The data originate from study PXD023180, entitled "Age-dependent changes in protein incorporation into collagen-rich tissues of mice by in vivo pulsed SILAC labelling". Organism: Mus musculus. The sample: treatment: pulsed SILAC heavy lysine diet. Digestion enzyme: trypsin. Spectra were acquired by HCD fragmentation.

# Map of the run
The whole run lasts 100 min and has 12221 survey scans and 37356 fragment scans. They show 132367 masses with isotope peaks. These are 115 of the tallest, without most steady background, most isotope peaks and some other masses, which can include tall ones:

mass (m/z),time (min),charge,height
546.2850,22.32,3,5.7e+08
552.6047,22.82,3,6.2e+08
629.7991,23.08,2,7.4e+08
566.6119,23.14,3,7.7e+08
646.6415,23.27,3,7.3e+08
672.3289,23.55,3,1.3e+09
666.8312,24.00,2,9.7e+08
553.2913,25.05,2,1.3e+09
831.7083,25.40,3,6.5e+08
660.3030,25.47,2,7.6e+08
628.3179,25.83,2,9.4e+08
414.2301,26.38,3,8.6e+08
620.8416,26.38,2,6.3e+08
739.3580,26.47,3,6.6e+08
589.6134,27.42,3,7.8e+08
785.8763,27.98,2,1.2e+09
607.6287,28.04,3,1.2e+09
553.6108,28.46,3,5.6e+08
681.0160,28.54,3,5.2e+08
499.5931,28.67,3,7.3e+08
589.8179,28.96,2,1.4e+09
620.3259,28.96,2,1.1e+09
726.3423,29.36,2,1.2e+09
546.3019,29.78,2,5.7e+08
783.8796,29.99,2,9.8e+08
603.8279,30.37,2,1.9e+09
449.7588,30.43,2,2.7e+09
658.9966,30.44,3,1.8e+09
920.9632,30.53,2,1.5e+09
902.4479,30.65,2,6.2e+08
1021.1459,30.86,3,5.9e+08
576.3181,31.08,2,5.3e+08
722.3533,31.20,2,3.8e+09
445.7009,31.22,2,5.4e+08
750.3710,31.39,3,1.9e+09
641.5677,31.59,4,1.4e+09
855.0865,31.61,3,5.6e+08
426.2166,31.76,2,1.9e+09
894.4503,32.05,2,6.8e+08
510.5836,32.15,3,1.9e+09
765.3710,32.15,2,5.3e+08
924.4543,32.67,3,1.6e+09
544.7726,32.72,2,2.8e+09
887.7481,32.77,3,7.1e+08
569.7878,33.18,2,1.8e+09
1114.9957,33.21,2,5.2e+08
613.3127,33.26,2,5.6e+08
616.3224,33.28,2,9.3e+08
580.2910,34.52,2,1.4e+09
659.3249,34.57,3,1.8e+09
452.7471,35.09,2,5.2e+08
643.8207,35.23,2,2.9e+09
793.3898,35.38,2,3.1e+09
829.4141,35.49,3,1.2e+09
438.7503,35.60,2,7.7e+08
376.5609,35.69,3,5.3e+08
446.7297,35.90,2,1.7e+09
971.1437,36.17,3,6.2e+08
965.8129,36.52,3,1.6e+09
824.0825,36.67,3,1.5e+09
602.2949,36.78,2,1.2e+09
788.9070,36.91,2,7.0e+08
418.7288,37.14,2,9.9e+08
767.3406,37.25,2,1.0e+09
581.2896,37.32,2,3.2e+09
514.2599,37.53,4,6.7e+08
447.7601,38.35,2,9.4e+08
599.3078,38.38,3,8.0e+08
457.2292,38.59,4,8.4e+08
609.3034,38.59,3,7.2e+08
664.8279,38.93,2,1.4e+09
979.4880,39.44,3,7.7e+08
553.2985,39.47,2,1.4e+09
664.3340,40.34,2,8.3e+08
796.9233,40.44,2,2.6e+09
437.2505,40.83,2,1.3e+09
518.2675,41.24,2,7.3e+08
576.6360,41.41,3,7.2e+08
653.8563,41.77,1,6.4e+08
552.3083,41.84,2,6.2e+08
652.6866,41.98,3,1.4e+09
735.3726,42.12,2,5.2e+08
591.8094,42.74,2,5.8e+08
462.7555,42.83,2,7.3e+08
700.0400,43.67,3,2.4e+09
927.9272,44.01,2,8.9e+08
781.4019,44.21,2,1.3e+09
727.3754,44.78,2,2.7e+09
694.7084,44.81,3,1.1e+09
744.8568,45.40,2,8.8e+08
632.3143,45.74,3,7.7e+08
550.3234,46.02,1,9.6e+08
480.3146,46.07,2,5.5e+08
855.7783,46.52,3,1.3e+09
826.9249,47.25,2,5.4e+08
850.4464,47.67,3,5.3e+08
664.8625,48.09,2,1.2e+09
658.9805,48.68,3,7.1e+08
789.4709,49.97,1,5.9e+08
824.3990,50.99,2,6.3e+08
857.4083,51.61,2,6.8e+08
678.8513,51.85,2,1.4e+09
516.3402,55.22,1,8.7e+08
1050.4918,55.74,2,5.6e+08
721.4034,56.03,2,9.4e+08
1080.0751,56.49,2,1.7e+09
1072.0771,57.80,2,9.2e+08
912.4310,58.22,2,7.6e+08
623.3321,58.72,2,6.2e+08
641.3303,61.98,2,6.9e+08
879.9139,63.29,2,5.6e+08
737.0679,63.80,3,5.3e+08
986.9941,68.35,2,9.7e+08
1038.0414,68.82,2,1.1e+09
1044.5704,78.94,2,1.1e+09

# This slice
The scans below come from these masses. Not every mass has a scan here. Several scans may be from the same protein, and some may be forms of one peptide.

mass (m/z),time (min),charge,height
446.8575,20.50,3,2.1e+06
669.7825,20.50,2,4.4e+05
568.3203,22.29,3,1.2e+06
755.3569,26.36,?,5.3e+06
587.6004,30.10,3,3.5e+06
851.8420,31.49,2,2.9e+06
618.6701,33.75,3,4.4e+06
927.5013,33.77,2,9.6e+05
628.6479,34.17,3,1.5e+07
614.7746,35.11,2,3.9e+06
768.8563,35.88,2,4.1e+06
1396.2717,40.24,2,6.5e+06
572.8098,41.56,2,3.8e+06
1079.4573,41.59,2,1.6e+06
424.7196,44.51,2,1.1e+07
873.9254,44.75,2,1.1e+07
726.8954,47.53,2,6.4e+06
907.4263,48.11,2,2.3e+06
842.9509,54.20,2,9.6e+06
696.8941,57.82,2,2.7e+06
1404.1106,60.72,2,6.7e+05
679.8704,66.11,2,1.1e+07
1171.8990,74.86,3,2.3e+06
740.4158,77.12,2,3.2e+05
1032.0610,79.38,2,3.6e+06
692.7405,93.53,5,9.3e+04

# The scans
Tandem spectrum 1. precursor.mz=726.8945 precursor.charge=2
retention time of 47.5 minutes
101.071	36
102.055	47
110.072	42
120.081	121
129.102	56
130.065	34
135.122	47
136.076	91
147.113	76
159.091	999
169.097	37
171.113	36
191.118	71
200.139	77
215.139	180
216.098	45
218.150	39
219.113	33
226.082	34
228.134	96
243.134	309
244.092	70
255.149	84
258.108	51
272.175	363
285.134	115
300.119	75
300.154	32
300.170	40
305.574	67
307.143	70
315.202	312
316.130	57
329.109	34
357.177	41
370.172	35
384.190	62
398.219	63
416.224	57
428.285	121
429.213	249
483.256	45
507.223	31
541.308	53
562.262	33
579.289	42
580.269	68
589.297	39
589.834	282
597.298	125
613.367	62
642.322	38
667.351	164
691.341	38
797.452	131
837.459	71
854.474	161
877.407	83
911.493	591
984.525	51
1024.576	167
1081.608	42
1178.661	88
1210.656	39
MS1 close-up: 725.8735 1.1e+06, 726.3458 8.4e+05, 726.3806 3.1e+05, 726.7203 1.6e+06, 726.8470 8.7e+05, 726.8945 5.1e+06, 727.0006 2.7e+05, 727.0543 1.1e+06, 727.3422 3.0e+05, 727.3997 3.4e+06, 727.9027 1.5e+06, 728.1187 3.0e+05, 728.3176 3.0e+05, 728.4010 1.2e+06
Interpretation: LEWIGGPSGQLPAK
Match probability: 0.99
Protein: Basement membrane-specific heparan sulfate proteoglycan core protein (Hspg2, Q05793)
Fragment matches:
- 159.091: immonium W
- 911.493: y10
- 272.175: int. WI-CO
- 315.202: y3
- 243.134: b2
- 429.213: b3
- 215.139: a2
- 1024.576: y11
- 854.474: y9
- 797.452: y8
- 428.285: y4
- 228.134: int. IGG
- 200.139: y2-H2O
- 147.113: y1
- 613.367: y6
- 316.130: int. EW
- 129.102: y1-H2O
- 102.055: immonium E
- 483.256: int. PSGQL
- 300.170: int. WI
- 218.150: y2
- 1210.656: y12
- 169.097: int. PA
- 171.113: int. IG
- 101.071: immonium Q
- 370.172: int. PSGQ

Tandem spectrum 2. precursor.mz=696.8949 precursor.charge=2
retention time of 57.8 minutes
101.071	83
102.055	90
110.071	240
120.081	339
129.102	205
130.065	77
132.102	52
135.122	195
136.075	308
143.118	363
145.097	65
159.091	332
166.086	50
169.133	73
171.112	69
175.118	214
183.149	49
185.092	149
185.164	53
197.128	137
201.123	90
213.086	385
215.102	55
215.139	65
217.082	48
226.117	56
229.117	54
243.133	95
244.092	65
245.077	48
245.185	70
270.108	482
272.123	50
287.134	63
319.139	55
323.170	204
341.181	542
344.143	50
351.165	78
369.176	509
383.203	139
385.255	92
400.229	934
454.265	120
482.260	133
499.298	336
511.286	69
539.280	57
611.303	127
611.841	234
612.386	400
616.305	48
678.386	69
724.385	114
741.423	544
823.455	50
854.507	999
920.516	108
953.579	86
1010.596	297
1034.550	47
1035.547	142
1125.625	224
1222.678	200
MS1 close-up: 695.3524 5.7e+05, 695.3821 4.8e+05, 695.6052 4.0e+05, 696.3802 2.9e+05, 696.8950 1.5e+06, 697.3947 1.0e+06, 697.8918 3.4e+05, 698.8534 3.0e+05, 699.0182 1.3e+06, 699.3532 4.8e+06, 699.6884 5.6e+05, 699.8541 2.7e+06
Interpretation: GIPDGVLELVPQR
Match probability: 0.99
Protein: Basement membrane-specific heparan sulfate proteoglycan core protein (Hspg2, Q05793)
Fragment matches:
- 854.507: y7
- 400.229: y3
- 741.423: y6
- 369.176: int. PDGV
- 270.108: int. PDG
- 612.386: y5
- 213.086: int. PD
- 143.118: a2
- 499.298: y4
- 1010.596: y9
- 611.841: y11++
- 1125.625: y10
- 175.118: y1
- 1222.678: y11
- 185.092: int. PD-CO
- 383.203: y3-NH3
- 197.128: int. VP
- 482.260: int. PDGVL
- 611.303: int. PDGVLE
- 243.133: int. LE
- 102.055: immonium E
- 953.579: y8
- 101.071: immonium Q
- 169.133: int. VP-CO
- 511.286: a6
- 171.112: b2
- 215.139: int. LE-CO
- 539.280: b6
- 226.117: int. PQ
- 272.123: int. DGV

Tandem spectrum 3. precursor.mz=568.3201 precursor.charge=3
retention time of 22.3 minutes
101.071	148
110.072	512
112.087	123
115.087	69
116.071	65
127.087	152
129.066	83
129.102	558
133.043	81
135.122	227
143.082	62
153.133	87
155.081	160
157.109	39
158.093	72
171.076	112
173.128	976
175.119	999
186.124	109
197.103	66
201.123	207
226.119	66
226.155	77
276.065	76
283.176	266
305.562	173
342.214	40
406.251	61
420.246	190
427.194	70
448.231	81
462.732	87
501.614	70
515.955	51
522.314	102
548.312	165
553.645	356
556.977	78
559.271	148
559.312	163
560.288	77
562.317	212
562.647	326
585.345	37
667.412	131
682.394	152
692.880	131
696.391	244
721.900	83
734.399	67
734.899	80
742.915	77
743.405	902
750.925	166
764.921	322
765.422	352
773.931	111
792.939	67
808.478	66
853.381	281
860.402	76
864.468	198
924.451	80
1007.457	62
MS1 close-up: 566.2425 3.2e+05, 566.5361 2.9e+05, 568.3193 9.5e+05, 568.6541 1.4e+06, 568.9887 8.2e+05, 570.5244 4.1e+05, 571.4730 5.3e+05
Interpretation: TVTQRPRPSSAPLHR
Match probability: 0.80
Protein: a variant or close relative of Basement membrane-specific heparan sulfate proteoglycan core protein (Hspg2, Q05793), if the peptide is right
Fragment matches:
- 175.119: y1
- 173.128: a2
- 743.405: y13-NH3++
- 110.072: immonium H
- 765.422: b14++ iso1
- 562.647: p-NH3+++
- 764.921: b14++
- 696.391: b13++
- 562.317: p-H2O+++
- 201.123: b2
- 864.468: y8
- 420.246: b7++
- 559.312: y10++
- 101.071: immonium Q
- 692.880: y12-NH3++
- 112.087: immonium R-NH3
- 522.314: y4
- 742.915: y13-H2O++
- 158.093: y1-NH3
- 501.614: y13+++
- 792.939: y14-NH3++
- 157.109: y1-H2O

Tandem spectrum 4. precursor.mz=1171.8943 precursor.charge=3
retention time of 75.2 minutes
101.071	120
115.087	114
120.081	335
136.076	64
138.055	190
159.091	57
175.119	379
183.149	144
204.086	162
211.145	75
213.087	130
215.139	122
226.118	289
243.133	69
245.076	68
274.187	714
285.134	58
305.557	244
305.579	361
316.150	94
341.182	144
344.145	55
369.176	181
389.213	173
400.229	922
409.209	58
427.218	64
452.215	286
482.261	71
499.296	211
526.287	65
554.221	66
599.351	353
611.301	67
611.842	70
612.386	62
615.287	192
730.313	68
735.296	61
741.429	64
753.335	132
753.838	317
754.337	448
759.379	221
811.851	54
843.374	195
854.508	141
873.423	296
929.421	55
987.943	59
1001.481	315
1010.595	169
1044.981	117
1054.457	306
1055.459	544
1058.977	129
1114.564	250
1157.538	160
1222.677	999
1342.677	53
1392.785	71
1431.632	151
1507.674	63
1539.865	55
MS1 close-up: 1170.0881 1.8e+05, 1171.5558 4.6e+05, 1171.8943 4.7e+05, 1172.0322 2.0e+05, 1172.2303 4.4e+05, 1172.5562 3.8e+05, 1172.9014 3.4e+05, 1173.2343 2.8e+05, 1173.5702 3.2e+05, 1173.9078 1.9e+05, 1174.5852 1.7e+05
Interpretation: EADQGAYTC[Carbamidomethyl]EAMNSRGMVFGIPDGVLELVPQR as its M+3 isotope
Match probability: 0.90
Protein: Basement membrane-specific heparan sulfate proteoglycan core protein (Hspg2, Q05793)
Fragment matches:
- 1222.677: y11
- 400.229: y3
- 175.119: y1
- 120.081: immonium F
- 499.296: y4
- 369.176: int. PDGV
- 1010.595: y9
- 854.508: y7
- 101.071: immonium Q
- 482.261: int. PDGVL
- 1392.785: y13
- 611.842: y11++
- 611.301: int. PDGVLE
- 554.221: b6-H2O
- 136.076: immonium Y
- 741.429: y6
- 612.386: y5
- 735.296: b7
- 1539.865: y14

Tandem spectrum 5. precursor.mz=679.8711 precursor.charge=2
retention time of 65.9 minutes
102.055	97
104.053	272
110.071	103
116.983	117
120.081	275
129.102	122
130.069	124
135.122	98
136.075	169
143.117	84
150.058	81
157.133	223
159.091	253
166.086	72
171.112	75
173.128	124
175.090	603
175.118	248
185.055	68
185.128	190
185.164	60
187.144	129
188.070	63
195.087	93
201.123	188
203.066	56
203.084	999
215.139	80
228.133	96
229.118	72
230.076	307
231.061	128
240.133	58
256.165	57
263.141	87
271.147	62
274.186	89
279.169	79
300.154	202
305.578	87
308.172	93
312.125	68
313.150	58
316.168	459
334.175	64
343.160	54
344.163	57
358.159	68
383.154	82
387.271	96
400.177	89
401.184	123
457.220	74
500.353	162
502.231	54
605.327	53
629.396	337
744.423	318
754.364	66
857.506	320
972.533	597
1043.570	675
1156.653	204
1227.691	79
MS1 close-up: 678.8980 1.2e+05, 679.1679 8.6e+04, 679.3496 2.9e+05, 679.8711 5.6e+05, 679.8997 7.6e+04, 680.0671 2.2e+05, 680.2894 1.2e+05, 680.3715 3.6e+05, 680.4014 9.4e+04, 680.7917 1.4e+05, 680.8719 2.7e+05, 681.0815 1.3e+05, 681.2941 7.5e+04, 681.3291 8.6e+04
Interpretation: MALADLDELLVR
Match probability: 0.99
Protein: Basement membrane-specific heparan sulfate proteoglycan core protein (Hspg2, Q05793)
Fragment matches:
- 203.084: b2
- 1043.570: y9
- 175.090: a2
- 972.533: y8
- 316.168: b3
- 629.396: y5
- 857.506: y7
- 744.423: y6
- 104.053: immonium M
- 175.118: y1
- 157.133: int. AL-CO
- 1156.653: y10
- 300.154: int. LAD
- 185.128: int. AL
- 201.123: int. DL-CO
- 500.353: y4
- 102.055: immonium E
- 387.271: y3
- 274.186: y2
- 1227.691: y11
- 229.118: int. DL
- 358.159: int. LDE
- 256.165: int. ALA
- 502.231: b5

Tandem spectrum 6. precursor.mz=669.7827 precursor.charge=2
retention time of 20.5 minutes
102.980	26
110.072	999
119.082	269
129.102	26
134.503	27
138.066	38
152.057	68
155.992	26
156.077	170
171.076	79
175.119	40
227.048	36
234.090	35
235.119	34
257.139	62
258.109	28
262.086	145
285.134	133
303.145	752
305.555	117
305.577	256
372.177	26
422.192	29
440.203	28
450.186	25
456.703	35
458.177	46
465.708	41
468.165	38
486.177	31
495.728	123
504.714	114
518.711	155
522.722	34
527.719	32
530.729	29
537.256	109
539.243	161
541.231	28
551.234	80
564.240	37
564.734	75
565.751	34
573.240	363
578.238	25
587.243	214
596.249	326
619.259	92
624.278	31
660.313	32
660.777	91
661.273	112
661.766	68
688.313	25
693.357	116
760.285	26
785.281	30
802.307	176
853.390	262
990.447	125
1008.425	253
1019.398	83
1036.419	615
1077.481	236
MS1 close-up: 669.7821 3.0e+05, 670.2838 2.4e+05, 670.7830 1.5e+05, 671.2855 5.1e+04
Interpretation: TC[Carbamidomethyl]SHC[Carbamidomethyl]RPHHF
Match probability: 0.99
Protein: a variant or close relative of Basement membrane-specific heparan sulfate proteoglycan core protein (Hspg2, Q05793)
Fragment matches:
- 110.072: immonium H
- 303.145: y2
- 1036.419: b8
- 853.390: y6
- 1008.425: a8
- 1077.481: y8
- 587.243: b9++
- 802.307: b6
- 539.243: y8++
- 518.711: b8++
- 262.086: b2
- 285.134: y2-H2O
- 990.447: y7
- 495.728: y7++
- 693.357: y5
- 661.273: p-NH3++
- 537.256: y4
- 619.259: y9++
- 660.777: p-H2O++
- 1019.398: b8-NH3
- 468.165: b4-H2O
- 234.090: a2
- 235.119: int. PH
- 486.177: b4
- 785.281: b6-NH3
- 422.192: y3-H2O
- 530.729: y8-NH3++
- 541.231: int. SHC[Carbamidomethyl]R
- 440.203: y3
- 372.177: int. PHH
- 450.186: b7++
- 578.238: b9-H2O++

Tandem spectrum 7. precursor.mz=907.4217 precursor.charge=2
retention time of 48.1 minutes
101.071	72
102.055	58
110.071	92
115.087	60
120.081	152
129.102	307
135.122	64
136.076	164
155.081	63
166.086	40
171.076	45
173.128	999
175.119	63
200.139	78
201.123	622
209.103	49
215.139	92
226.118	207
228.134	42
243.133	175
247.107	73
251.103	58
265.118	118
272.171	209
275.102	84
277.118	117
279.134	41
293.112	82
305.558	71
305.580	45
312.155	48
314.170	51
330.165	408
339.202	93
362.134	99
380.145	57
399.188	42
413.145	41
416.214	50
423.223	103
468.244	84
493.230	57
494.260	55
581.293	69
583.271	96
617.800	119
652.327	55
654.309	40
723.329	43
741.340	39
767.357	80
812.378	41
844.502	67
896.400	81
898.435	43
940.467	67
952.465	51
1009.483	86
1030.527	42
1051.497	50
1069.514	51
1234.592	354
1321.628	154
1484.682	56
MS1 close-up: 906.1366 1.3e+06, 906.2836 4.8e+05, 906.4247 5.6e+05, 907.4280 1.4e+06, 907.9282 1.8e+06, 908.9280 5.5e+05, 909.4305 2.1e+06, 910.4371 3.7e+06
Interpretation: SIEYSPQLEDASAKEF
Match probability: 0.90
Protein: Basement membrane-specific heparan sulfate proteoglycan core protein (Hspg2, Q05793)
Fragment matches:
- 173.128: a2
- 201.123: b2
- 330.165: b3
- 1234.592: y11
- 226.118: int. PQ
- 243.133: int. IE
- 136.076: immonium Y
- 1321.628: y12
- 120.081: immonium F
- 617.800: y11++
- 265.118: int. EY-CO
- 277.118: y2-H2O
- 423.223: y3
- 362.134: int. EYS-H2O
- 583.271: int. PQLED
- 339.202: int. PQL
- 215.139: int. IE-CO
- 1009.483: y9
- 275.102: int. EY-H2O
- 468.244: int. PQLE
- 293.112: int. EY
- 896.400: y8
- 767.357: y7
- 200.139: int. AK
- 101.071: immonium Q
- 581.293: y5
- 102.055: immonium E
- 251.103: int. YS
- 493.230: b4
- 380.145: int. EYS
- 1484.682: y13
- 494.260: y4
- 652.327: y6
- 416.214: int. SAKE
- 312.155: b3-H2O
- 654.309: int. PQLEDA
- 166.086: y1

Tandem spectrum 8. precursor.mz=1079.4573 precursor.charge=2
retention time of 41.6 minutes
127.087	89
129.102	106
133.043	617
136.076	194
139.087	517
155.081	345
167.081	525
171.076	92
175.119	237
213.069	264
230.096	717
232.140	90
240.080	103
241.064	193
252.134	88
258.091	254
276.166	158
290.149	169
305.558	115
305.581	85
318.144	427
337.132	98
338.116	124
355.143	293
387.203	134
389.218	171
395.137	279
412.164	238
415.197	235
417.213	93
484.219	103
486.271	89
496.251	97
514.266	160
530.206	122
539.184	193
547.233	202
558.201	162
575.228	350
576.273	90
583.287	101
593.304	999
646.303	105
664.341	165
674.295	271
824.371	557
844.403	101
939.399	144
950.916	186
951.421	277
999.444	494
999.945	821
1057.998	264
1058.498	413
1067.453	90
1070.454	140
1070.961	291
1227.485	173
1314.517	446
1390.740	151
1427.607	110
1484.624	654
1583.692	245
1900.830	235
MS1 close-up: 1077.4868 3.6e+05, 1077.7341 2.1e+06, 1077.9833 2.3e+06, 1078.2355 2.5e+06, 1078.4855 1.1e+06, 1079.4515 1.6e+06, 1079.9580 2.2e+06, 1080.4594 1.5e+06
Interpretation: C[Carbamidomethyl]PPGYVGLSC[Carbamidomethyl]QDC[Carbamidomethyl]APGYTR
Match probability: 0.99
Protein: Basement membrane-specific heparan sulfate proteoglycan core protein (Hspg2, Q05793)
Fragment matches:
- 593.304: y5
- 999.945: y18++ iso1
- 230.096: a2
- 1484.624: y13
- 133.043: a1
- 824.371: y7
- 999.444: y18++
- 1314.517: y11
- 318.144: int. PGY
- 575.228: b5
- 155.081: int. PG
- 355.143: b3
- 1070.961: p-H2O++ iso1
- 951.421: y17++ iso1
- 674.295: b6
- 258.091: b2
- 1583.692: y14
- 412.164: b4
- 175.119: y1
- 415.197: int. PPGY
- 1900.830: y17
- 547.233: a5
- 136.076: immonium Y
- 950.916: y17++
- 1227.485: y10
- 664.341: y6
- 514.266: int. PPGYV
- 276.166: y2
- 939.399: y8
- 1070.454: p-H2O++
- 1427.607: y12
- 646.303: a6
- 240.080: b2-H2O
- 844.403: b8
- 337.132: b3-H2O
- 496.251: y4
- 417.213: int. PGYV
- 1067.453: y9
- 576.273: y5-NH3
- 127.087: int. PG-CO
- 252.134: int. PPG

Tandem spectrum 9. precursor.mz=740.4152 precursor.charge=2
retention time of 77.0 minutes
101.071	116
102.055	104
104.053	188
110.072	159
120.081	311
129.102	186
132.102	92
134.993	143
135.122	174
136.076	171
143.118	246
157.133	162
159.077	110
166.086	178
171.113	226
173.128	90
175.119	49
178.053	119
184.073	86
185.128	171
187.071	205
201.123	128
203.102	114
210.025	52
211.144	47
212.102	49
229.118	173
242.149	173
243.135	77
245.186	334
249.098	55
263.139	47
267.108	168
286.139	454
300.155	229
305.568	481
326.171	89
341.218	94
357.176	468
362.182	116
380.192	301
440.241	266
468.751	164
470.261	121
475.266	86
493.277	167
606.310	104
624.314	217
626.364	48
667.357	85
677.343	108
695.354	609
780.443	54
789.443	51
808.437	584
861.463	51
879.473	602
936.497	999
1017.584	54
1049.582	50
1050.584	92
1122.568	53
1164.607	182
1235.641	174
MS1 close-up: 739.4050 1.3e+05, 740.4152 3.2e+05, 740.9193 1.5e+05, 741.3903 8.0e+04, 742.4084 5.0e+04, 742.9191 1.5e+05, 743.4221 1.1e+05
Interpretation: EHLLMALAGIDALL
Match probability: 0.99
Protein: Basement membrane-specific heparan sulfate proteoglycan core protein (Hspg2, Q05793)
Fragment matches:
- 936.497: b9
- 695.354: b6
- 879.473: b8
- 808.437: b7
- 357.176: int. AGID
- 286.139: int. GID
- 245.186: y2
- 380.192: b3
- 440.241: b8++
- 143.118: int. GI-CO
- 300.155: int. IDA
- 171.113: int. GI
- 624.314: b5
- 187.071: int. DA
- 104.053: immonium M
- 1164.607: b11
- 1235.641: b12
- 229.118: int. ID
- 242.149: int. LAG
- 185.128: int. AL
- 267.108: b2
- 493.277: b4
- 468.751: b9++
- 157.133: int. AL-CO
- 110.072: immonium H
- 201.123: int. ID-CO
- 362.182: b3-H2O
- 159.077: int. DA-CO
- 677.343: b6-H2O
- 102.055: a1
- 606.310: b5-H2O
- 132.102: y1
- 475.266: b4-H2O
- 667.357: a6
- 249.098: b2-H2O
- 780.443: a7
- 861.463: b8-H2O
- 1049.582: b10

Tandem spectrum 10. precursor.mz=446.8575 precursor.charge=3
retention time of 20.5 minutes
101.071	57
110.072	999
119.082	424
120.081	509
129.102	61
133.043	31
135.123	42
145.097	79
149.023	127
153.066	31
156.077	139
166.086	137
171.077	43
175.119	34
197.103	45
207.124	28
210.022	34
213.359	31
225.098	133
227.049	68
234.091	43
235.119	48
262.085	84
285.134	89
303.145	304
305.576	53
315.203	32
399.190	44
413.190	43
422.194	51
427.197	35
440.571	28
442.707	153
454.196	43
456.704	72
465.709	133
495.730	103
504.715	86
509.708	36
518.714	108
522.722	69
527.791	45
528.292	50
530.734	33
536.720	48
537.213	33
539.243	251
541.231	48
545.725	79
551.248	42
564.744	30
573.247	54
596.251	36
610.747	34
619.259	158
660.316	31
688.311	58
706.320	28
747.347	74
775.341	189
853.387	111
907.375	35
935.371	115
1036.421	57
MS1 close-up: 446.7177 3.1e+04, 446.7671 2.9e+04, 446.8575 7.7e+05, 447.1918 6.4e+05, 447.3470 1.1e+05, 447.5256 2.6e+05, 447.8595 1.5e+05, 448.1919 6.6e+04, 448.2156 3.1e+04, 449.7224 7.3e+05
Same neutral mass as scan 6, at another charge and at about the same time. Recurring here: scan 6's b2, b8, b8++, y2, y6, y7++, y8++ and y9++.
Interpretation: TC[Carbamidomethyl]SHC[Carbamidomethyl]RPHHF
Match probability: 0.99
Protein: a variant or close relative of Basement membrane-specific heparan sulfate proteoglycan core protein (Hspg2, Q05793)
Fragment matches:
- 110.072: immonium H
- 120.081: immonium F
- 303.145: y2
- 539.243: y8++
- 619.259: y9++
- 166.086: y1
- 225.098: int. SH
- 853.387: y6
- 518.714: b8++
- 495.730: y7++
- 285.134: y2-H2O
- 262.085: b2
- 1036.421: b8
- 422.194: y3-H2O
- 541.231: int. SHC[Carbamidomethyl]R
- 235.119: int. PH
- 197.103: int. SH-CO
- 454.196: int. HC[Carbamidomethyl]R
- 234.091: a2
- 551.248: int. HC[Carbamidomethyl]RP
- 509.708: b8-H2O++
- 427.197: y6++
- 610.747: y9-NH3++
- 530.734: y8-NH3++
- 133.043: immonium C(cam)
- 207.124: int. PH-CO

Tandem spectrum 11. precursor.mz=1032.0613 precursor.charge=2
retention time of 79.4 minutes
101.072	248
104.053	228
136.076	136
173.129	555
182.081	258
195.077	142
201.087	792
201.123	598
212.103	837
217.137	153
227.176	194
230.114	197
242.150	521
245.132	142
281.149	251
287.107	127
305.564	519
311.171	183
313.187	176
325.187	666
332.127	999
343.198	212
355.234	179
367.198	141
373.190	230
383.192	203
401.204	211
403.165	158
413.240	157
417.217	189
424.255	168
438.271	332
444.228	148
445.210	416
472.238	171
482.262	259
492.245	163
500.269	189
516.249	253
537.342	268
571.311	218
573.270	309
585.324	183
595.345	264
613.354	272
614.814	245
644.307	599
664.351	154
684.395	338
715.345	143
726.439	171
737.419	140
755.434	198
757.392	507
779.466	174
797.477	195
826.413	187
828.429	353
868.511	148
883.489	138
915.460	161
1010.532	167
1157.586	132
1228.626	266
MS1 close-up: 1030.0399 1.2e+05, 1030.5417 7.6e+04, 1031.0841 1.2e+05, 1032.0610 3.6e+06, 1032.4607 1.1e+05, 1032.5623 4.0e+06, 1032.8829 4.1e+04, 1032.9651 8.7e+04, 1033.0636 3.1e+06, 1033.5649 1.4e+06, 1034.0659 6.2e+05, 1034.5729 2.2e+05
Interpretation: AEMLQALASLEAVLLQTVY
Match probability: 0.99
Protein: Basement membrane-specific heparan sulfate proteoglycan core protein (Hspg2, Q05793)
Fragment matches:
- 332.127: b3
- 201.087: b2
- 325.187: int. LQT-H2O
- 644.307: b6
- 757.392: b7
- 445.210: b4
- 828.429: b8
- 573.270: b5
- 1228.626: b12
- 182.081: y1
- 281.149: y2
- 101.072: immonium Q
- 373.190: int. MLQ
- 104.053: immonium M
- 343.198: int. LQT
- 401.204: int. ASLE
- 417.217: a4
- 355.234: int. LLQ
- 313.187: int. LQA
- 1010.532: b10-H2O
- 492.245: y4-H2O
- 915.460: b9
- 413.240: int. LEAV
- 444.228: int. MLQA
- 136.076: immonium Y
- 1157.586: b11

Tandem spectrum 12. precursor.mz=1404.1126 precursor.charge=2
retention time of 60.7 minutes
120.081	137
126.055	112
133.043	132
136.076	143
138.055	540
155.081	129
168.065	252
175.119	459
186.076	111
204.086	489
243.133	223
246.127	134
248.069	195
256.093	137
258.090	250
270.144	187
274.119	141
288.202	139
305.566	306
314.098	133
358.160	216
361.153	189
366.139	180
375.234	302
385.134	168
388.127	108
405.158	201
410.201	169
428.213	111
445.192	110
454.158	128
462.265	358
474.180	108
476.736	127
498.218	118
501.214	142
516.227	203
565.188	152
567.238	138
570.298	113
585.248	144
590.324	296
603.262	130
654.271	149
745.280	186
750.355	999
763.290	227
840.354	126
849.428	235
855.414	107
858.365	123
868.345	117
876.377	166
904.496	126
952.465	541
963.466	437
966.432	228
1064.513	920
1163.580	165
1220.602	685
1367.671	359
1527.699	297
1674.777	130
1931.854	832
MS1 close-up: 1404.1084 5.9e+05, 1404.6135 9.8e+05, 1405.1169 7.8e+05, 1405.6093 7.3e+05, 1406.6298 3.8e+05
Interpretation: LEDSASC[Carbamidomethyl]LPC[Carbamidomethyl]FC[Carbamidomethyl]FGVTNVC[Carbamidomethyl]QSSLR
Match probability: 0.99
Protein: Basement membrane-specific heparan sulfate proteoglycan core protein (Hspg2, Q05793)
Fragment matches:
- 750.355: y6
- 1064.513: y9
- 1931.854: y16
- 1220.602: y11
- 175.119: y1
- 963.466: y8
- 1367.671: y12
- 462.265: y4
- 375.234: y3
- 1527.699: y13
- 590.324: y5
- 258.090: int. PC[Carbamidomethyl]
- 849.428: y7
- 966.432: y16++
- 763.290: b7
- 243.133: b2
- 358.160: b3
- 516.227: b5
- 405.158: int. PC[Carbamidomethyl]F
- 248.069: int. SC[Carbamidomethyl]
- 361.153: int. SC[Carbamidomethyl]L
- 745.280: b7-H2O
- 876.377: b8
- 1163.580: y10
- 565.188: int. PC[Carbamidomethyl]FC[Carbamidomethyl]
- 585.248: b6-H2O
- 288.202: y2
- 120.081: immonium F
- 133.043: immonium C(cam)
- 1674.777: y14
- 603.262: b6
- 858.365: b8-H2O
- 498.218: b5-H2O
- 445.192: b4

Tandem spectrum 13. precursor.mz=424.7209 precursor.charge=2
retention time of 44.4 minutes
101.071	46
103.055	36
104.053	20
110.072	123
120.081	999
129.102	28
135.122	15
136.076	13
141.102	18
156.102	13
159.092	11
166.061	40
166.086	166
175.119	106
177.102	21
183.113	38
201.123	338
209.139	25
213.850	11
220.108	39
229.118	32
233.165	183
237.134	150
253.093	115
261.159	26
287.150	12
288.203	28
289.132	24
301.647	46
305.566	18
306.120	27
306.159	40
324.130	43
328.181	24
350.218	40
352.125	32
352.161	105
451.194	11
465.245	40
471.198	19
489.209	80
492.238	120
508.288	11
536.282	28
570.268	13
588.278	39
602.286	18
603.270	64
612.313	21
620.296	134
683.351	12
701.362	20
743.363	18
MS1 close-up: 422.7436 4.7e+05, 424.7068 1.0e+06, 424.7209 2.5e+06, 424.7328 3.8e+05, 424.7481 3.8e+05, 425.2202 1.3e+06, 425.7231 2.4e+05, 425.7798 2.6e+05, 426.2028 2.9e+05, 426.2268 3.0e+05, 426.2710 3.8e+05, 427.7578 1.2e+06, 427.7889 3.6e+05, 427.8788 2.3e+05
Interpretation: FLVHDAF
Match probability: 0.85
Protein: Basement membrane-specific heparan sulfate proteoglycan core protein (Hspg2, Q05793)
Fragment matches:
- 120.081: immonium F
- 233.165: a2
- 166.086: y1
- 237.134: int. VH
- 110.072: immonium H
- 253.093: int. HD
- 352.161: int. VHD
- 489.209: y4
- 324.130: int. HDA
- 350.218: int. LVH
- 465.245: int. LVHD
- 588.278: y5
- 261.159: b2
- 209.139: int. VH-CO
- 612.313: b5
- 701.362: y6
- 471.198: y4-H2O
- 570.268: y5-H2O
- 683.351: b6

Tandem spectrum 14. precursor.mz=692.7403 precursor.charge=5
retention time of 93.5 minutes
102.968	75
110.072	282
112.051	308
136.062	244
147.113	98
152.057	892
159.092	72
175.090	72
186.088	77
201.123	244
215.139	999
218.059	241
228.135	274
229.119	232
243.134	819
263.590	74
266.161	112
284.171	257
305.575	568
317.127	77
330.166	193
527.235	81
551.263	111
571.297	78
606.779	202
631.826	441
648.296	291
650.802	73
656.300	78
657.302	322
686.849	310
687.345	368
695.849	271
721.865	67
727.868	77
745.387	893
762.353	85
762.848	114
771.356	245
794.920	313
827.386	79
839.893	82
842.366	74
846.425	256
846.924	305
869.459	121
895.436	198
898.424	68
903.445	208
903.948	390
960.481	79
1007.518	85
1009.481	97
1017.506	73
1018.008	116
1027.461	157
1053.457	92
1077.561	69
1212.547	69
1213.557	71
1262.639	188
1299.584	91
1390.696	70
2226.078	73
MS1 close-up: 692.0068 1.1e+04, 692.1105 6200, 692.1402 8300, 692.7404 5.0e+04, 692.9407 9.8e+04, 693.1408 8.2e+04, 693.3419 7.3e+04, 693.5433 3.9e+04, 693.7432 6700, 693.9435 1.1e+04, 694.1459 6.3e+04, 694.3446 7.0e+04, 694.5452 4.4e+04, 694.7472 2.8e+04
Interpretation: IESSSSHVAEGQTLDLNCVVQGQAHAQVTWHK
Match probability: 0.99
Protein: a variant or close relative of Basement membrane-specific heparan sulfate proteoglycan core protein (Hspg2, Q05793)
Fragment matches:
- 215.139: a2
- 745.387: y13++
- 243.134: b2
- 631.826: y11++
- 903.948: y16++ iso1
- 687.345: y12-NH3++
- 657.302: b13++
- 794.920: y14++
- 686.849: y12-H2O++
- 846.924: y15++ iso1
- 648.296: b13-H2O++
- 110.072: immonium H
- 228.135: int. LN
- 695.849: y12++
- 284.171: y2
- 846.425: y15++
- 771.356: b15++
- 201.123: int. VT
- 218.059: int. NC
- 229.119: int. LD
- 903.445: y16++
- 606.779: b12++
- 330.166: b3
- 1262.639: y11
- 1027.461: b10
- 869.459: y7
- 1018.008: y18++ iso1
- 762.848: b15-NH3++
- 266.161: y2-H2O
- 147.113: y1
- 762.353: b15-H2O++
- 827.386: b8
- 571.297: y4
- 317.127: int. NCV
- 186.088: int. GQ
- 1017.506: y18++
- 159.092: immonium W
- 1213.557: b12 iso1
- 1390.696: y12
- 1212.547: b12
- 1077.561: y9
- 898.424: b9

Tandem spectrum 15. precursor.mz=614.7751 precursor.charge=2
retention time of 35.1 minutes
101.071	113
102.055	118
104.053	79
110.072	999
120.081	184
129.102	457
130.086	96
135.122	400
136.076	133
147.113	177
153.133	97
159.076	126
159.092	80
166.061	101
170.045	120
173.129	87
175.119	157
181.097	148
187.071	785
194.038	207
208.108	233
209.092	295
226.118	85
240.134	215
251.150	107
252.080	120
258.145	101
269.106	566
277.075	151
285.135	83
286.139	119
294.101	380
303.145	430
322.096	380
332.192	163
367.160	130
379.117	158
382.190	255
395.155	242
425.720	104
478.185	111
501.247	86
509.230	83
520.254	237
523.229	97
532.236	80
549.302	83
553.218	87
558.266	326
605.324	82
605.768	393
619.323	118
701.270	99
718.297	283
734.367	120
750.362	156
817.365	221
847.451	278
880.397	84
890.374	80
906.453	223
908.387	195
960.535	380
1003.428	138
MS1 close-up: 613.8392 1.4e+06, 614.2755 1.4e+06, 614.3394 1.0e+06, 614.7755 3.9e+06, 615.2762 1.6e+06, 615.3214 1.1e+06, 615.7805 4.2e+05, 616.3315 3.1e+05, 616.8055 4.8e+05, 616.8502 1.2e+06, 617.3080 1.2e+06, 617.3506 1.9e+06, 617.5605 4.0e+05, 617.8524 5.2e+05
Interpretation: QPGEVC[Carbamidomethyl]GPTHF
Match probability: 0.99
Protein: Basement membrane-specific heparan sulfate proteoglycan core protein (Hspg2, Q05793)
Fragment matches:
- 110.072: immonium H
- 303.145: y2
- 605.768: p-H2O++
- 558.266: y5
- 209.092: b2-NH3
- 718.297: y6
- 395.155: b4-NH3
- 208.108: b2-H2O
- 817.365: y7
- 908.387: b9-H2O
- 120.081: immonium F
- 1003.428: y9
- 286.139: int. GEV
- 102.055: immonium E
- 101.071: a1
- 523.229: b10-H2O++
- 501.247: y4
- 226.118: b2
- 285.135: y2-H2O
- 532.236: b10++

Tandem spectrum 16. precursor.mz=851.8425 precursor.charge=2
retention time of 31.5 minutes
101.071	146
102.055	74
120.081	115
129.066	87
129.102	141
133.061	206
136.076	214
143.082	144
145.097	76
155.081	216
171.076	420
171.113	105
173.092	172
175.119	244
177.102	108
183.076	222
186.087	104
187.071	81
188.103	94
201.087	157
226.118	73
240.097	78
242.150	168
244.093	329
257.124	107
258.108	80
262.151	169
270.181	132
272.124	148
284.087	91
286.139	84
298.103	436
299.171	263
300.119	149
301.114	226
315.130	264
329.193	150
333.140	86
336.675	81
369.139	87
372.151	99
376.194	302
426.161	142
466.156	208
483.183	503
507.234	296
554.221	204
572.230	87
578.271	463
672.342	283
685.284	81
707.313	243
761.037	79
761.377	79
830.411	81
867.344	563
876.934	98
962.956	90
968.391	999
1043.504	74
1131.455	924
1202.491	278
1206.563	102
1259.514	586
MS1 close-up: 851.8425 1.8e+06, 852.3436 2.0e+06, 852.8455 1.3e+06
Interpretation: EADQGAYTC[Carbamidomethyl]EAMNSR
Match probability: 0.99
Protein: Basement membrane-specific heparan sulfate proteoglycan core protein (Hspg2, Q05793)
Fragment matches:
- 968.391: y8
- 1131.455: y9
- 1259.514: y11
- 867.344: y7
- 483.183: b5-H2O
- 578.271: y5
- 298.103: b3-H2O
- 244.093: int. DQ
- 376.194: y3
- 507.234: y4
- 1202.491: y10
- 315.130: int. ADQ
- 175.119: y1
- 707.313: y6
- 301.114: int. DQG
- 183.076: b2-H2O
- 136.076: immonium Y
- 554.221: b6-H2O
- 173.092: a2
- 262.151: y2
- 201.087: b2
- 101.071: immonium Q
- 426.161: b4-H2O
- 257.124: int. QGA
- 186.087: int. QG
- 372.151: int. ADQG
- 572.230: b6
- 129.066: int. GA
- 187.071: int. AD
- 685.284: y12-H2O++
- 102.055: a1

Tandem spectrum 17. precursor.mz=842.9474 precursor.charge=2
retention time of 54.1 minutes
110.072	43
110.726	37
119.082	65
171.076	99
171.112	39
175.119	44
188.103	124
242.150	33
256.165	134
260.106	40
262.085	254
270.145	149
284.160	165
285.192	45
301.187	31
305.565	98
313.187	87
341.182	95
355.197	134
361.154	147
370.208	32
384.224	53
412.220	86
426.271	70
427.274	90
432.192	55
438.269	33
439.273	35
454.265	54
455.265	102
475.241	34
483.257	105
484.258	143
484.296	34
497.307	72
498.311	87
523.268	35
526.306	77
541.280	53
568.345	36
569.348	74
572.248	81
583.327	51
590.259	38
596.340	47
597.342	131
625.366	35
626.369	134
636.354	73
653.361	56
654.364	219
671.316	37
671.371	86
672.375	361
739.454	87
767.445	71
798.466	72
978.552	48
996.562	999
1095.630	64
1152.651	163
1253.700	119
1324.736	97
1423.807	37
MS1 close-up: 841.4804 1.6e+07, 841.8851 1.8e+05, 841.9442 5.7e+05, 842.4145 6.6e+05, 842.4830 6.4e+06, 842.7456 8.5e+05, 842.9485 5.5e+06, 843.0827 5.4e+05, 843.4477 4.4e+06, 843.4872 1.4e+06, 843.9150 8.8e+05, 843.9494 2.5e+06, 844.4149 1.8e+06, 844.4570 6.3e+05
Interpretation: TC[Carbamidomethyl]VATGVPTPIINWR
Match probability: 0.99
Protein: Basement membrane-specific heparan sulfate proteoglycan core protein (Hspg2, Q05793)
Fragment matches:
- 996.562: y8
- 262.085: b2
- 654.364: y12-NH3++
- 1152.651: y10
- 361.154: b3
- 355.197: int. TGVP
- 1253.700: y11
- 1324.736: y12
- 572.248: b6-H2O
- 798.466: y6
- 1095.630: y9
- 432.192: b4
- 978.552: y8-H2O
- 175.119: y1
- 590.259: b6
- 1423.807: y13
- 671.316: b7-H2O
- 475.241: y3
- 438.269: int. PIIN

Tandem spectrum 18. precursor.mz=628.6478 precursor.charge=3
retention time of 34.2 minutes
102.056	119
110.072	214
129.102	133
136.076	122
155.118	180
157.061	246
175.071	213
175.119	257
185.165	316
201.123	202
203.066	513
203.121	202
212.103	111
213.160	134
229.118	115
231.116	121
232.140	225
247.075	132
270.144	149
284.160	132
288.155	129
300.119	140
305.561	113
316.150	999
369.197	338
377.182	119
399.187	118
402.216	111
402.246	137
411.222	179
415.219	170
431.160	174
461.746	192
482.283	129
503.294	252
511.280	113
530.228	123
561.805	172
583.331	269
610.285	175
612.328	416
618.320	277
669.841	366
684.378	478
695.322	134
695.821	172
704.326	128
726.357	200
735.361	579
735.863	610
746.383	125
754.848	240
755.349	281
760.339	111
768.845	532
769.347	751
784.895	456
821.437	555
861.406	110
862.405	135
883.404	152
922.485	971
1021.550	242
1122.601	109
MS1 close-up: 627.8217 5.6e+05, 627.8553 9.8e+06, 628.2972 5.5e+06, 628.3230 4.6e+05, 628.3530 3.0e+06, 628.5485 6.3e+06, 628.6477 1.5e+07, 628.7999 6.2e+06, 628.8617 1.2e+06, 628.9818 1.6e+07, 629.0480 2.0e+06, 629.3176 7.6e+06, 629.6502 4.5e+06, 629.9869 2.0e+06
Interpretation: SDIVMDTTVTHTTIHGR
Match probability: 0.99
Protein: Basement membrane-specific heparan sulfate proteoglycan core protein (Hspg2, Q05793)
Fragment matches:
- 316.150: b3
- 922.485: y8
- 735.863: y13++ iso1
- 735.361: y13++
- 821.437: y7
- 203.066: b2
- 684.378: y6
- 784.895: y14++
- 612.328: y11++
- 669.841: y12++
- 369.197: y3
- 185.165: int. IV-CO
- 583.331: y5
- 175.119: y1
- 1021.550: y9
- 232.140: y2
- 110.072: immonium H
- 175.071: a2
- 203.121: int. VM-CO
- 201.123: int. TV
- 726.357: y13-H2O++
- 461.746: y8++
- 411.222: y7++
- 561.805: y10++
- 415.219: b4
- 213.160: int. IV
- 247.075: int. MD
- 288.155: a3
- 482.283: y4
- 231.116: int. VM
- 229.118: int. DI
- 511.280: y9++
- 402.216: y7-H2O++
- 1122.601: y10

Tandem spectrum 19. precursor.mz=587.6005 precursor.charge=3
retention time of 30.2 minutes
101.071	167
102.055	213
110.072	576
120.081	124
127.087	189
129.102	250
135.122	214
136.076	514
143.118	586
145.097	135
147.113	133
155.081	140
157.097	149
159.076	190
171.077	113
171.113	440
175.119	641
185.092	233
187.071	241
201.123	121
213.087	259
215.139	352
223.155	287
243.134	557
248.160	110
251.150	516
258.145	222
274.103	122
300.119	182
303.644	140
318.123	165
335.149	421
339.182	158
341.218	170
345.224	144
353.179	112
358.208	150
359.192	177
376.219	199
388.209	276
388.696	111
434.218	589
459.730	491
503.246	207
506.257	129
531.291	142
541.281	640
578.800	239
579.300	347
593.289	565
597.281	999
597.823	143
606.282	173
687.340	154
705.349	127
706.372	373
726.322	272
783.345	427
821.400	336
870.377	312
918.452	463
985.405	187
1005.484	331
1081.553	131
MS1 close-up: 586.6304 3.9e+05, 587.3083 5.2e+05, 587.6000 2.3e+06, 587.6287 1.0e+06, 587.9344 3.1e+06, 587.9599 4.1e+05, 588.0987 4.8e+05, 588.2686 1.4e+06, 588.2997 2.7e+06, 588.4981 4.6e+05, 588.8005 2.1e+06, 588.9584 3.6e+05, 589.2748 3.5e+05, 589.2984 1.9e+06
Interpretation: LHHMSVADSGEYVC[Carbamidomethyl]R
Match probability: 0.99
Protein: Basement membrane-specific heparan sulfate proteoglycan core protein (Hspg2, Q05793)
Fragment matches:
- 597.281: y4
- 175.119: y1
- 434.218: y3
- 110.072: immonium H
- 251.150: b2
- 136.076: immonium Y
- 783.345: y6
- 335.149: y2
- 870.377: y7
- 223.155: a2
- 388.209: b3
- 726.322: y5
- 258.145: int. SVA
- 102.055: immonium E
- 985.405: y8
- 606.282: b5
- 318.123: y2-NH3
- 687.340: b6-H2O
- 303.644: b5++
- 705.349: b6
- 274.103: int. ADS
- 353.179: b6++
- 388.696: b7++

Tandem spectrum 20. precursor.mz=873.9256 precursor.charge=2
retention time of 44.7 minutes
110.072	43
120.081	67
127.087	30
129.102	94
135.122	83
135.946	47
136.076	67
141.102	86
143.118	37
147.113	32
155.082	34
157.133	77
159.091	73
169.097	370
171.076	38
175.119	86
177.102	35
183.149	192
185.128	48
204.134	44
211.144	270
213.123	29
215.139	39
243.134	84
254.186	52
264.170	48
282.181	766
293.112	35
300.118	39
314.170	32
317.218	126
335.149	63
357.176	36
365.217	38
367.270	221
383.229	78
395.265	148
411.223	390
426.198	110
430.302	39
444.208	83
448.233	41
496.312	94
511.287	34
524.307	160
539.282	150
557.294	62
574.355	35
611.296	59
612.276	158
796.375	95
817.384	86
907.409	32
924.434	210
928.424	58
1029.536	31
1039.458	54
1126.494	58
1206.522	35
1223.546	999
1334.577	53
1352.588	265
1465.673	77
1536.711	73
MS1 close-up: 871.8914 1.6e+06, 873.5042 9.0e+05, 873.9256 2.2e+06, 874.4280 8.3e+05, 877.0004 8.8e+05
Interpretation: LPAIEPSDQGQYLC[Carbamidomethyl]R
Match probability: 0.99
Protein: Basement membrane-specific heparan sulfate proteoglycan core protein (Hspg2, Q05793)
Fragment matches:
- 1223.546: y10
- 282.181: b3
- 411.223: int. PAIE
- 169.097: int. PA
- 211.144: b2
- 1352.588: y11
- 367.270: a4
- 924.434: y7
- 183.149: a2
- 524.307: b5
- 612.276: y10++
- 395.265: b4
- 796.375: y6
- 496.312: a5
- 141.102: int. PA-CO
- 817.384: y14++
- 175.119: y1
- 243.134: int. IE
- 157.133: int. AI-CO
- 1465.673: y12
- 1536.711: y13
- 136.076: immonium Y
- 335.149: y2
- 611.296: y4
- 1126.494: y9
- 1039.458: y8
- 1334.577: y11-H2O
- 254.186: a3
- 264.170: b3-H2O
- 185.128: int. AI
- 448.233: y3
- 215.139: int. IE-CO
- 300.118: int. PSD
- 1206.522: y10-NH3
- 907.409: y7-NH3
- 314.170: int. AIE

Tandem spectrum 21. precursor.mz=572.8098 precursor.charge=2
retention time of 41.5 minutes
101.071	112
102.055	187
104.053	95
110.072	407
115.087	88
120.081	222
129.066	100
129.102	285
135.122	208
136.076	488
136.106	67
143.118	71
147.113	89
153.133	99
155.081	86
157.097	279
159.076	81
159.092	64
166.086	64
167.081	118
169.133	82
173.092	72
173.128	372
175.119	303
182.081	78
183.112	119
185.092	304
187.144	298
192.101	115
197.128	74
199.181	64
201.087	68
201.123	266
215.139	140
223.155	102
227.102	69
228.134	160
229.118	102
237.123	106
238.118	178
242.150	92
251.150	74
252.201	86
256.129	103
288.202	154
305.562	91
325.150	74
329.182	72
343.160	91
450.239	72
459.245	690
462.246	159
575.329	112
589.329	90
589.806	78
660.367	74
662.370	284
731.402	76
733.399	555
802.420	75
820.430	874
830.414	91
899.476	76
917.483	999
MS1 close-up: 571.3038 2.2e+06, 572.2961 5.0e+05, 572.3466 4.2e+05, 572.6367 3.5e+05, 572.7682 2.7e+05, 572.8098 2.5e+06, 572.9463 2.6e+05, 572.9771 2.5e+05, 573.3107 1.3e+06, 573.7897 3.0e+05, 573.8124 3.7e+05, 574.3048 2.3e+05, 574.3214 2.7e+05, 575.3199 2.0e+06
Interpretation: AGVPSASITWR
Match probability: 0.99
Protein: Basement membrane-specific heparan sulfate proteoglycan core protein (Hspg2, Q05793)
Fragment matches:
- 917.483: y8
- 820.430: y7
- 459.245: y8++
- 733.399: y6
- 173.128: int. SI-CO
- 185.092: int. PS
- 175.119: y1
- 187.144: int. IT-CO
- 129.102: int. GV-CO
- 157.097: int. GV
- 201.123: int. SI
- 238.118: int. PSA-H2O
- 228.134: b3
- 462.246: y3
- 215.139: int. IT
- 183.112: int. SI-H2O
- 167.081: int. PS-H2O
- 101.071: a2
- 575.329: y4
- 256.129: int. PSA
- 129.066: b2
- 343.160: int. PSAS
- 169.133: int. VP-CO
- 159.076: int. SA
- 899.476: y8-H2O
- 802.420: y7-H2O
- 197.128: int. VP
- 450.239: y8-H2O++
- 159.092: immonium W

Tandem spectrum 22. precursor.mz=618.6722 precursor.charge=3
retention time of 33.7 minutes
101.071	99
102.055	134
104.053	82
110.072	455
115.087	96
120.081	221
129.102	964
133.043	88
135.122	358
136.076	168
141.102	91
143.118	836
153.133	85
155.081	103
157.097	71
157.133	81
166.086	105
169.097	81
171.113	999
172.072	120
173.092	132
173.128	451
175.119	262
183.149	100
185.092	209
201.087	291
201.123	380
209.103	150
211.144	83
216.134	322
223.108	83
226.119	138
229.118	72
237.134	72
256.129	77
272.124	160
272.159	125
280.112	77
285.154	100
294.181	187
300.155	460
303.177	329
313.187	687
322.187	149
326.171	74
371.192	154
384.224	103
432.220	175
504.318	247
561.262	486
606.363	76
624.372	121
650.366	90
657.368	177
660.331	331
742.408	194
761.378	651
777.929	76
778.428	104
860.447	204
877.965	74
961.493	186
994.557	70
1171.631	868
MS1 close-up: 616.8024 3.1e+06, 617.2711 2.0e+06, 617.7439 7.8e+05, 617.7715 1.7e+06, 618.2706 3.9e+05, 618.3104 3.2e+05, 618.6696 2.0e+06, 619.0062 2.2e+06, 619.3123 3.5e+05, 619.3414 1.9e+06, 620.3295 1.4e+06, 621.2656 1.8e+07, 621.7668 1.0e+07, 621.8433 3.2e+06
Interpretation: VAEAPSKPITVTVEEQR
Match probability: 0.99
Protein: a variant or close relative of Basement membrane-specific heparan sulfate proteoglycan core protein (Hspg2, Q05793)
Fragment matches:
- 171.113: b2
- 1171.631: y10
- 143.118: a2
- 313.187: int. PSK
- 761.378: y6
- 561.262: y4
- 300.155: b3
- 173.128: int. TV-CO
- 201.123: int. TV
- 660.331: y5
- 303.177: y2
- 216.134: int. SK
- 201.087: int. AE
- 175.119: y1
- 185.092: int. PS
- 860.447: y7
- 742.408: y13++
- 961.493: y8
- 432.220: y3
- 272.124: int. AEA
- 371.192: b4
- 102.055: immonium E
- 173.092: int. AE-CO
- 272.159: a3
- 624.372: int. PSKPIT
- 778.428: y14++ iso1
- 384.224: int. APSK
- 183.149: int. PI-CO
- 101.071: immonium Q
- 141.102: int. AP-CO
- 650.366: y11++
- 211.144: int. PI
- 169.097: int. AP
- 256.129: int. APS
- 777.929: y14++
- 877.965: y16++
- 229.118: int. VE
- 157.097: int. PS-CO
- 994.557: b10

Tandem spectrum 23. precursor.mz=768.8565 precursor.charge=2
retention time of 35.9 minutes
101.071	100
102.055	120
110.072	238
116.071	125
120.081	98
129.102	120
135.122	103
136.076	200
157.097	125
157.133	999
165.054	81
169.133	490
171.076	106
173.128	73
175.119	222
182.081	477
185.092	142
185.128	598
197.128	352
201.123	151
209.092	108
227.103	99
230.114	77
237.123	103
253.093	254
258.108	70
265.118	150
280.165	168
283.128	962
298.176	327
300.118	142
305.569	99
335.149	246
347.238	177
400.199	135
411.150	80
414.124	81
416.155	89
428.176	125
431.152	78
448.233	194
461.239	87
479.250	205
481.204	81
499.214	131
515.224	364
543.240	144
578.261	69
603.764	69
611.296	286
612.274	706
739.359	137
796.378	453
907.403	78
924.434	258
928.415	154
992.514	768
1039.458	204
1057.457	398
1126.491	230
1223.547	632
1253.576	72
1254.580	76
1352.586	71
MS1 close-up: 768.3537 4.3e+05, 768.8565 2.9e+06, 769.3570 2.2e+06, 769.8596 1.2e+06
Compared with scan 20, this peptide measures about 210.14 Da lighter. Recurring here: scan 20's y4, y6, y7, y8, y9, y10, y10++ and y11. Moved by the same mass: that scan's b4 to 185.128 (b2 here).
Interpretation: AIEPSDQGQYLC[Carbamidomethyl]R
Match probability: 0.99
Protein: Basement membrane-specific heparan sulfate proteoglycan core protein (Hspg2, Q05793)
Fragment matches:
- 157.133: a2
- 612.274: y10++
- 1223.547: y10
- 185.128: b2
- 796.378: y6
- 611.296: y4
- 924.434: y7
- 335.149: y2
- 1126.491: y9
- 175.119: y1
- 1039.458: y8
- 136.076: immonium Y
- 448.233: y3
- 300.118: int. PSD
- 739.359: y5
- 428.176: int. PSDQ
- 102.055: immonium E
- 101.071: immonium Q
- 907.403: y7-NH3
- 1352.586: y11
- 603.764: y10-NH3++

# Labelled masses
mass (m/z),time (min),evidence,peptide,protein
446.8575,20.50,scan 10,TC[Carbamidomethyl]SHC[Carbamidomethyl]RPHHF,a variant or close relative of Hspg2
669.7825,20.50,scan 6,TC[Carbamidomethyl]SHC[Carbamidomethyl]RPHHF,a variant or close relative of Hspg2
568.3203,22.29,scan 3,TVTQRPRPSSAPLHR (uncertain),"a variant or close relative of Hspg2, if the peptide is right"
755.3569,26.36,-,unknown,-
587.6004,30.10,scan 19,LHHMSVADSGEYVC[Carbamidomethyl]R,Hspg2
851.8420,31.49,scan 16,EADQGAYTC[Carbamidomethyl]EAMNSR,Hspg2
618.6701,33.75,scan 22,VAEAPSKPITVTVEEQR,a variant or close relative of Hspg2
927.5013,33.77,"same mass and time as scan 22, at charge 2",VAEAPSKPITVTVEEQR,a variant or close relative of Hspg2
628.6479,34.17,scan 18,SDIVMDTTVTHTTIHGR,Hspg2
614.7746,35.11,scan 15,QPGEVC[Carbamidomethyl]GPTHF,Hspg2
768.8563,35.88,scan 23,AIEPSDQGQYLC[Carbamidomethyl]R,Hspg2
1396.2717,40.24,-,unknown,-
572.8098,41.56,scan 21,AGVPSASITWR,Hspg2
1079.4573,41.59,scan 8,C[Carbamidomethyl]PPGYVGLSC[Carbamidomethyl]QDC[Carbamidomethyl]APGYTR,Hspg2
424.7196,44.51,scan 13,FLVHDAF,Hspg2
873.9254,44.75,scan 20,LPAIEPSDQGQYLC[Carbamidomethyl]R,Hspg2
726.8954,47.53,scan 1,LEWIGGPSGQLPAK,Hspg2
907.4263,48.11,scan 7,SIEYSPQLEDASAKEF,Hspg2
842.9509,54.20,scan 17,TC[Carbamidomethyl]VATGVPTPIINWR,Hspg2
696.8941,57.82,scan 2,GIPDGVLELVPQR,Hspg2
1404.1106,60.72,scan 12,LEDSASC[Carbamidomethyl]LPC[Carbamidomethyl]FC[Carbamidomethyl]FGVTNVC[Carbamidomethyl]QSSLR,Hspg2
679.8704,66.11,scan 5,MALADLDELLVR,Hspg2
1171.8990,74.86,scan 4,EADQGAYTC[Carbamidomethyl]EAMNSRGMVFGIPDGVLELVPQR as its M+3 isotope,Hspg2
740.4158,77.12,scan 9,EHLLMALAGIDALL,Hspg2
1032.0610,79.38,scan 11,AEMLQALASLEAVLLQTVY,Hspg2
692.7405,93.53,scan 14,IESSSSHVAEGQTLDLNCVVQGQAHAQVTWHK,a variant or close relative of Hspg2

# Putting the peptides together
- Scans 1, 2, 4, 5, 6, 7, 8, 9, 10, 11, 12, 13, 14, 15, 16, 17, 18, 19, 20, 21, 22 and 23: 21 peptides of Basement membrane-specific heparan sulfate proteoglycan core protein (Hspg2, Q05793) or of its close relatives. Scan 3 may belong here too.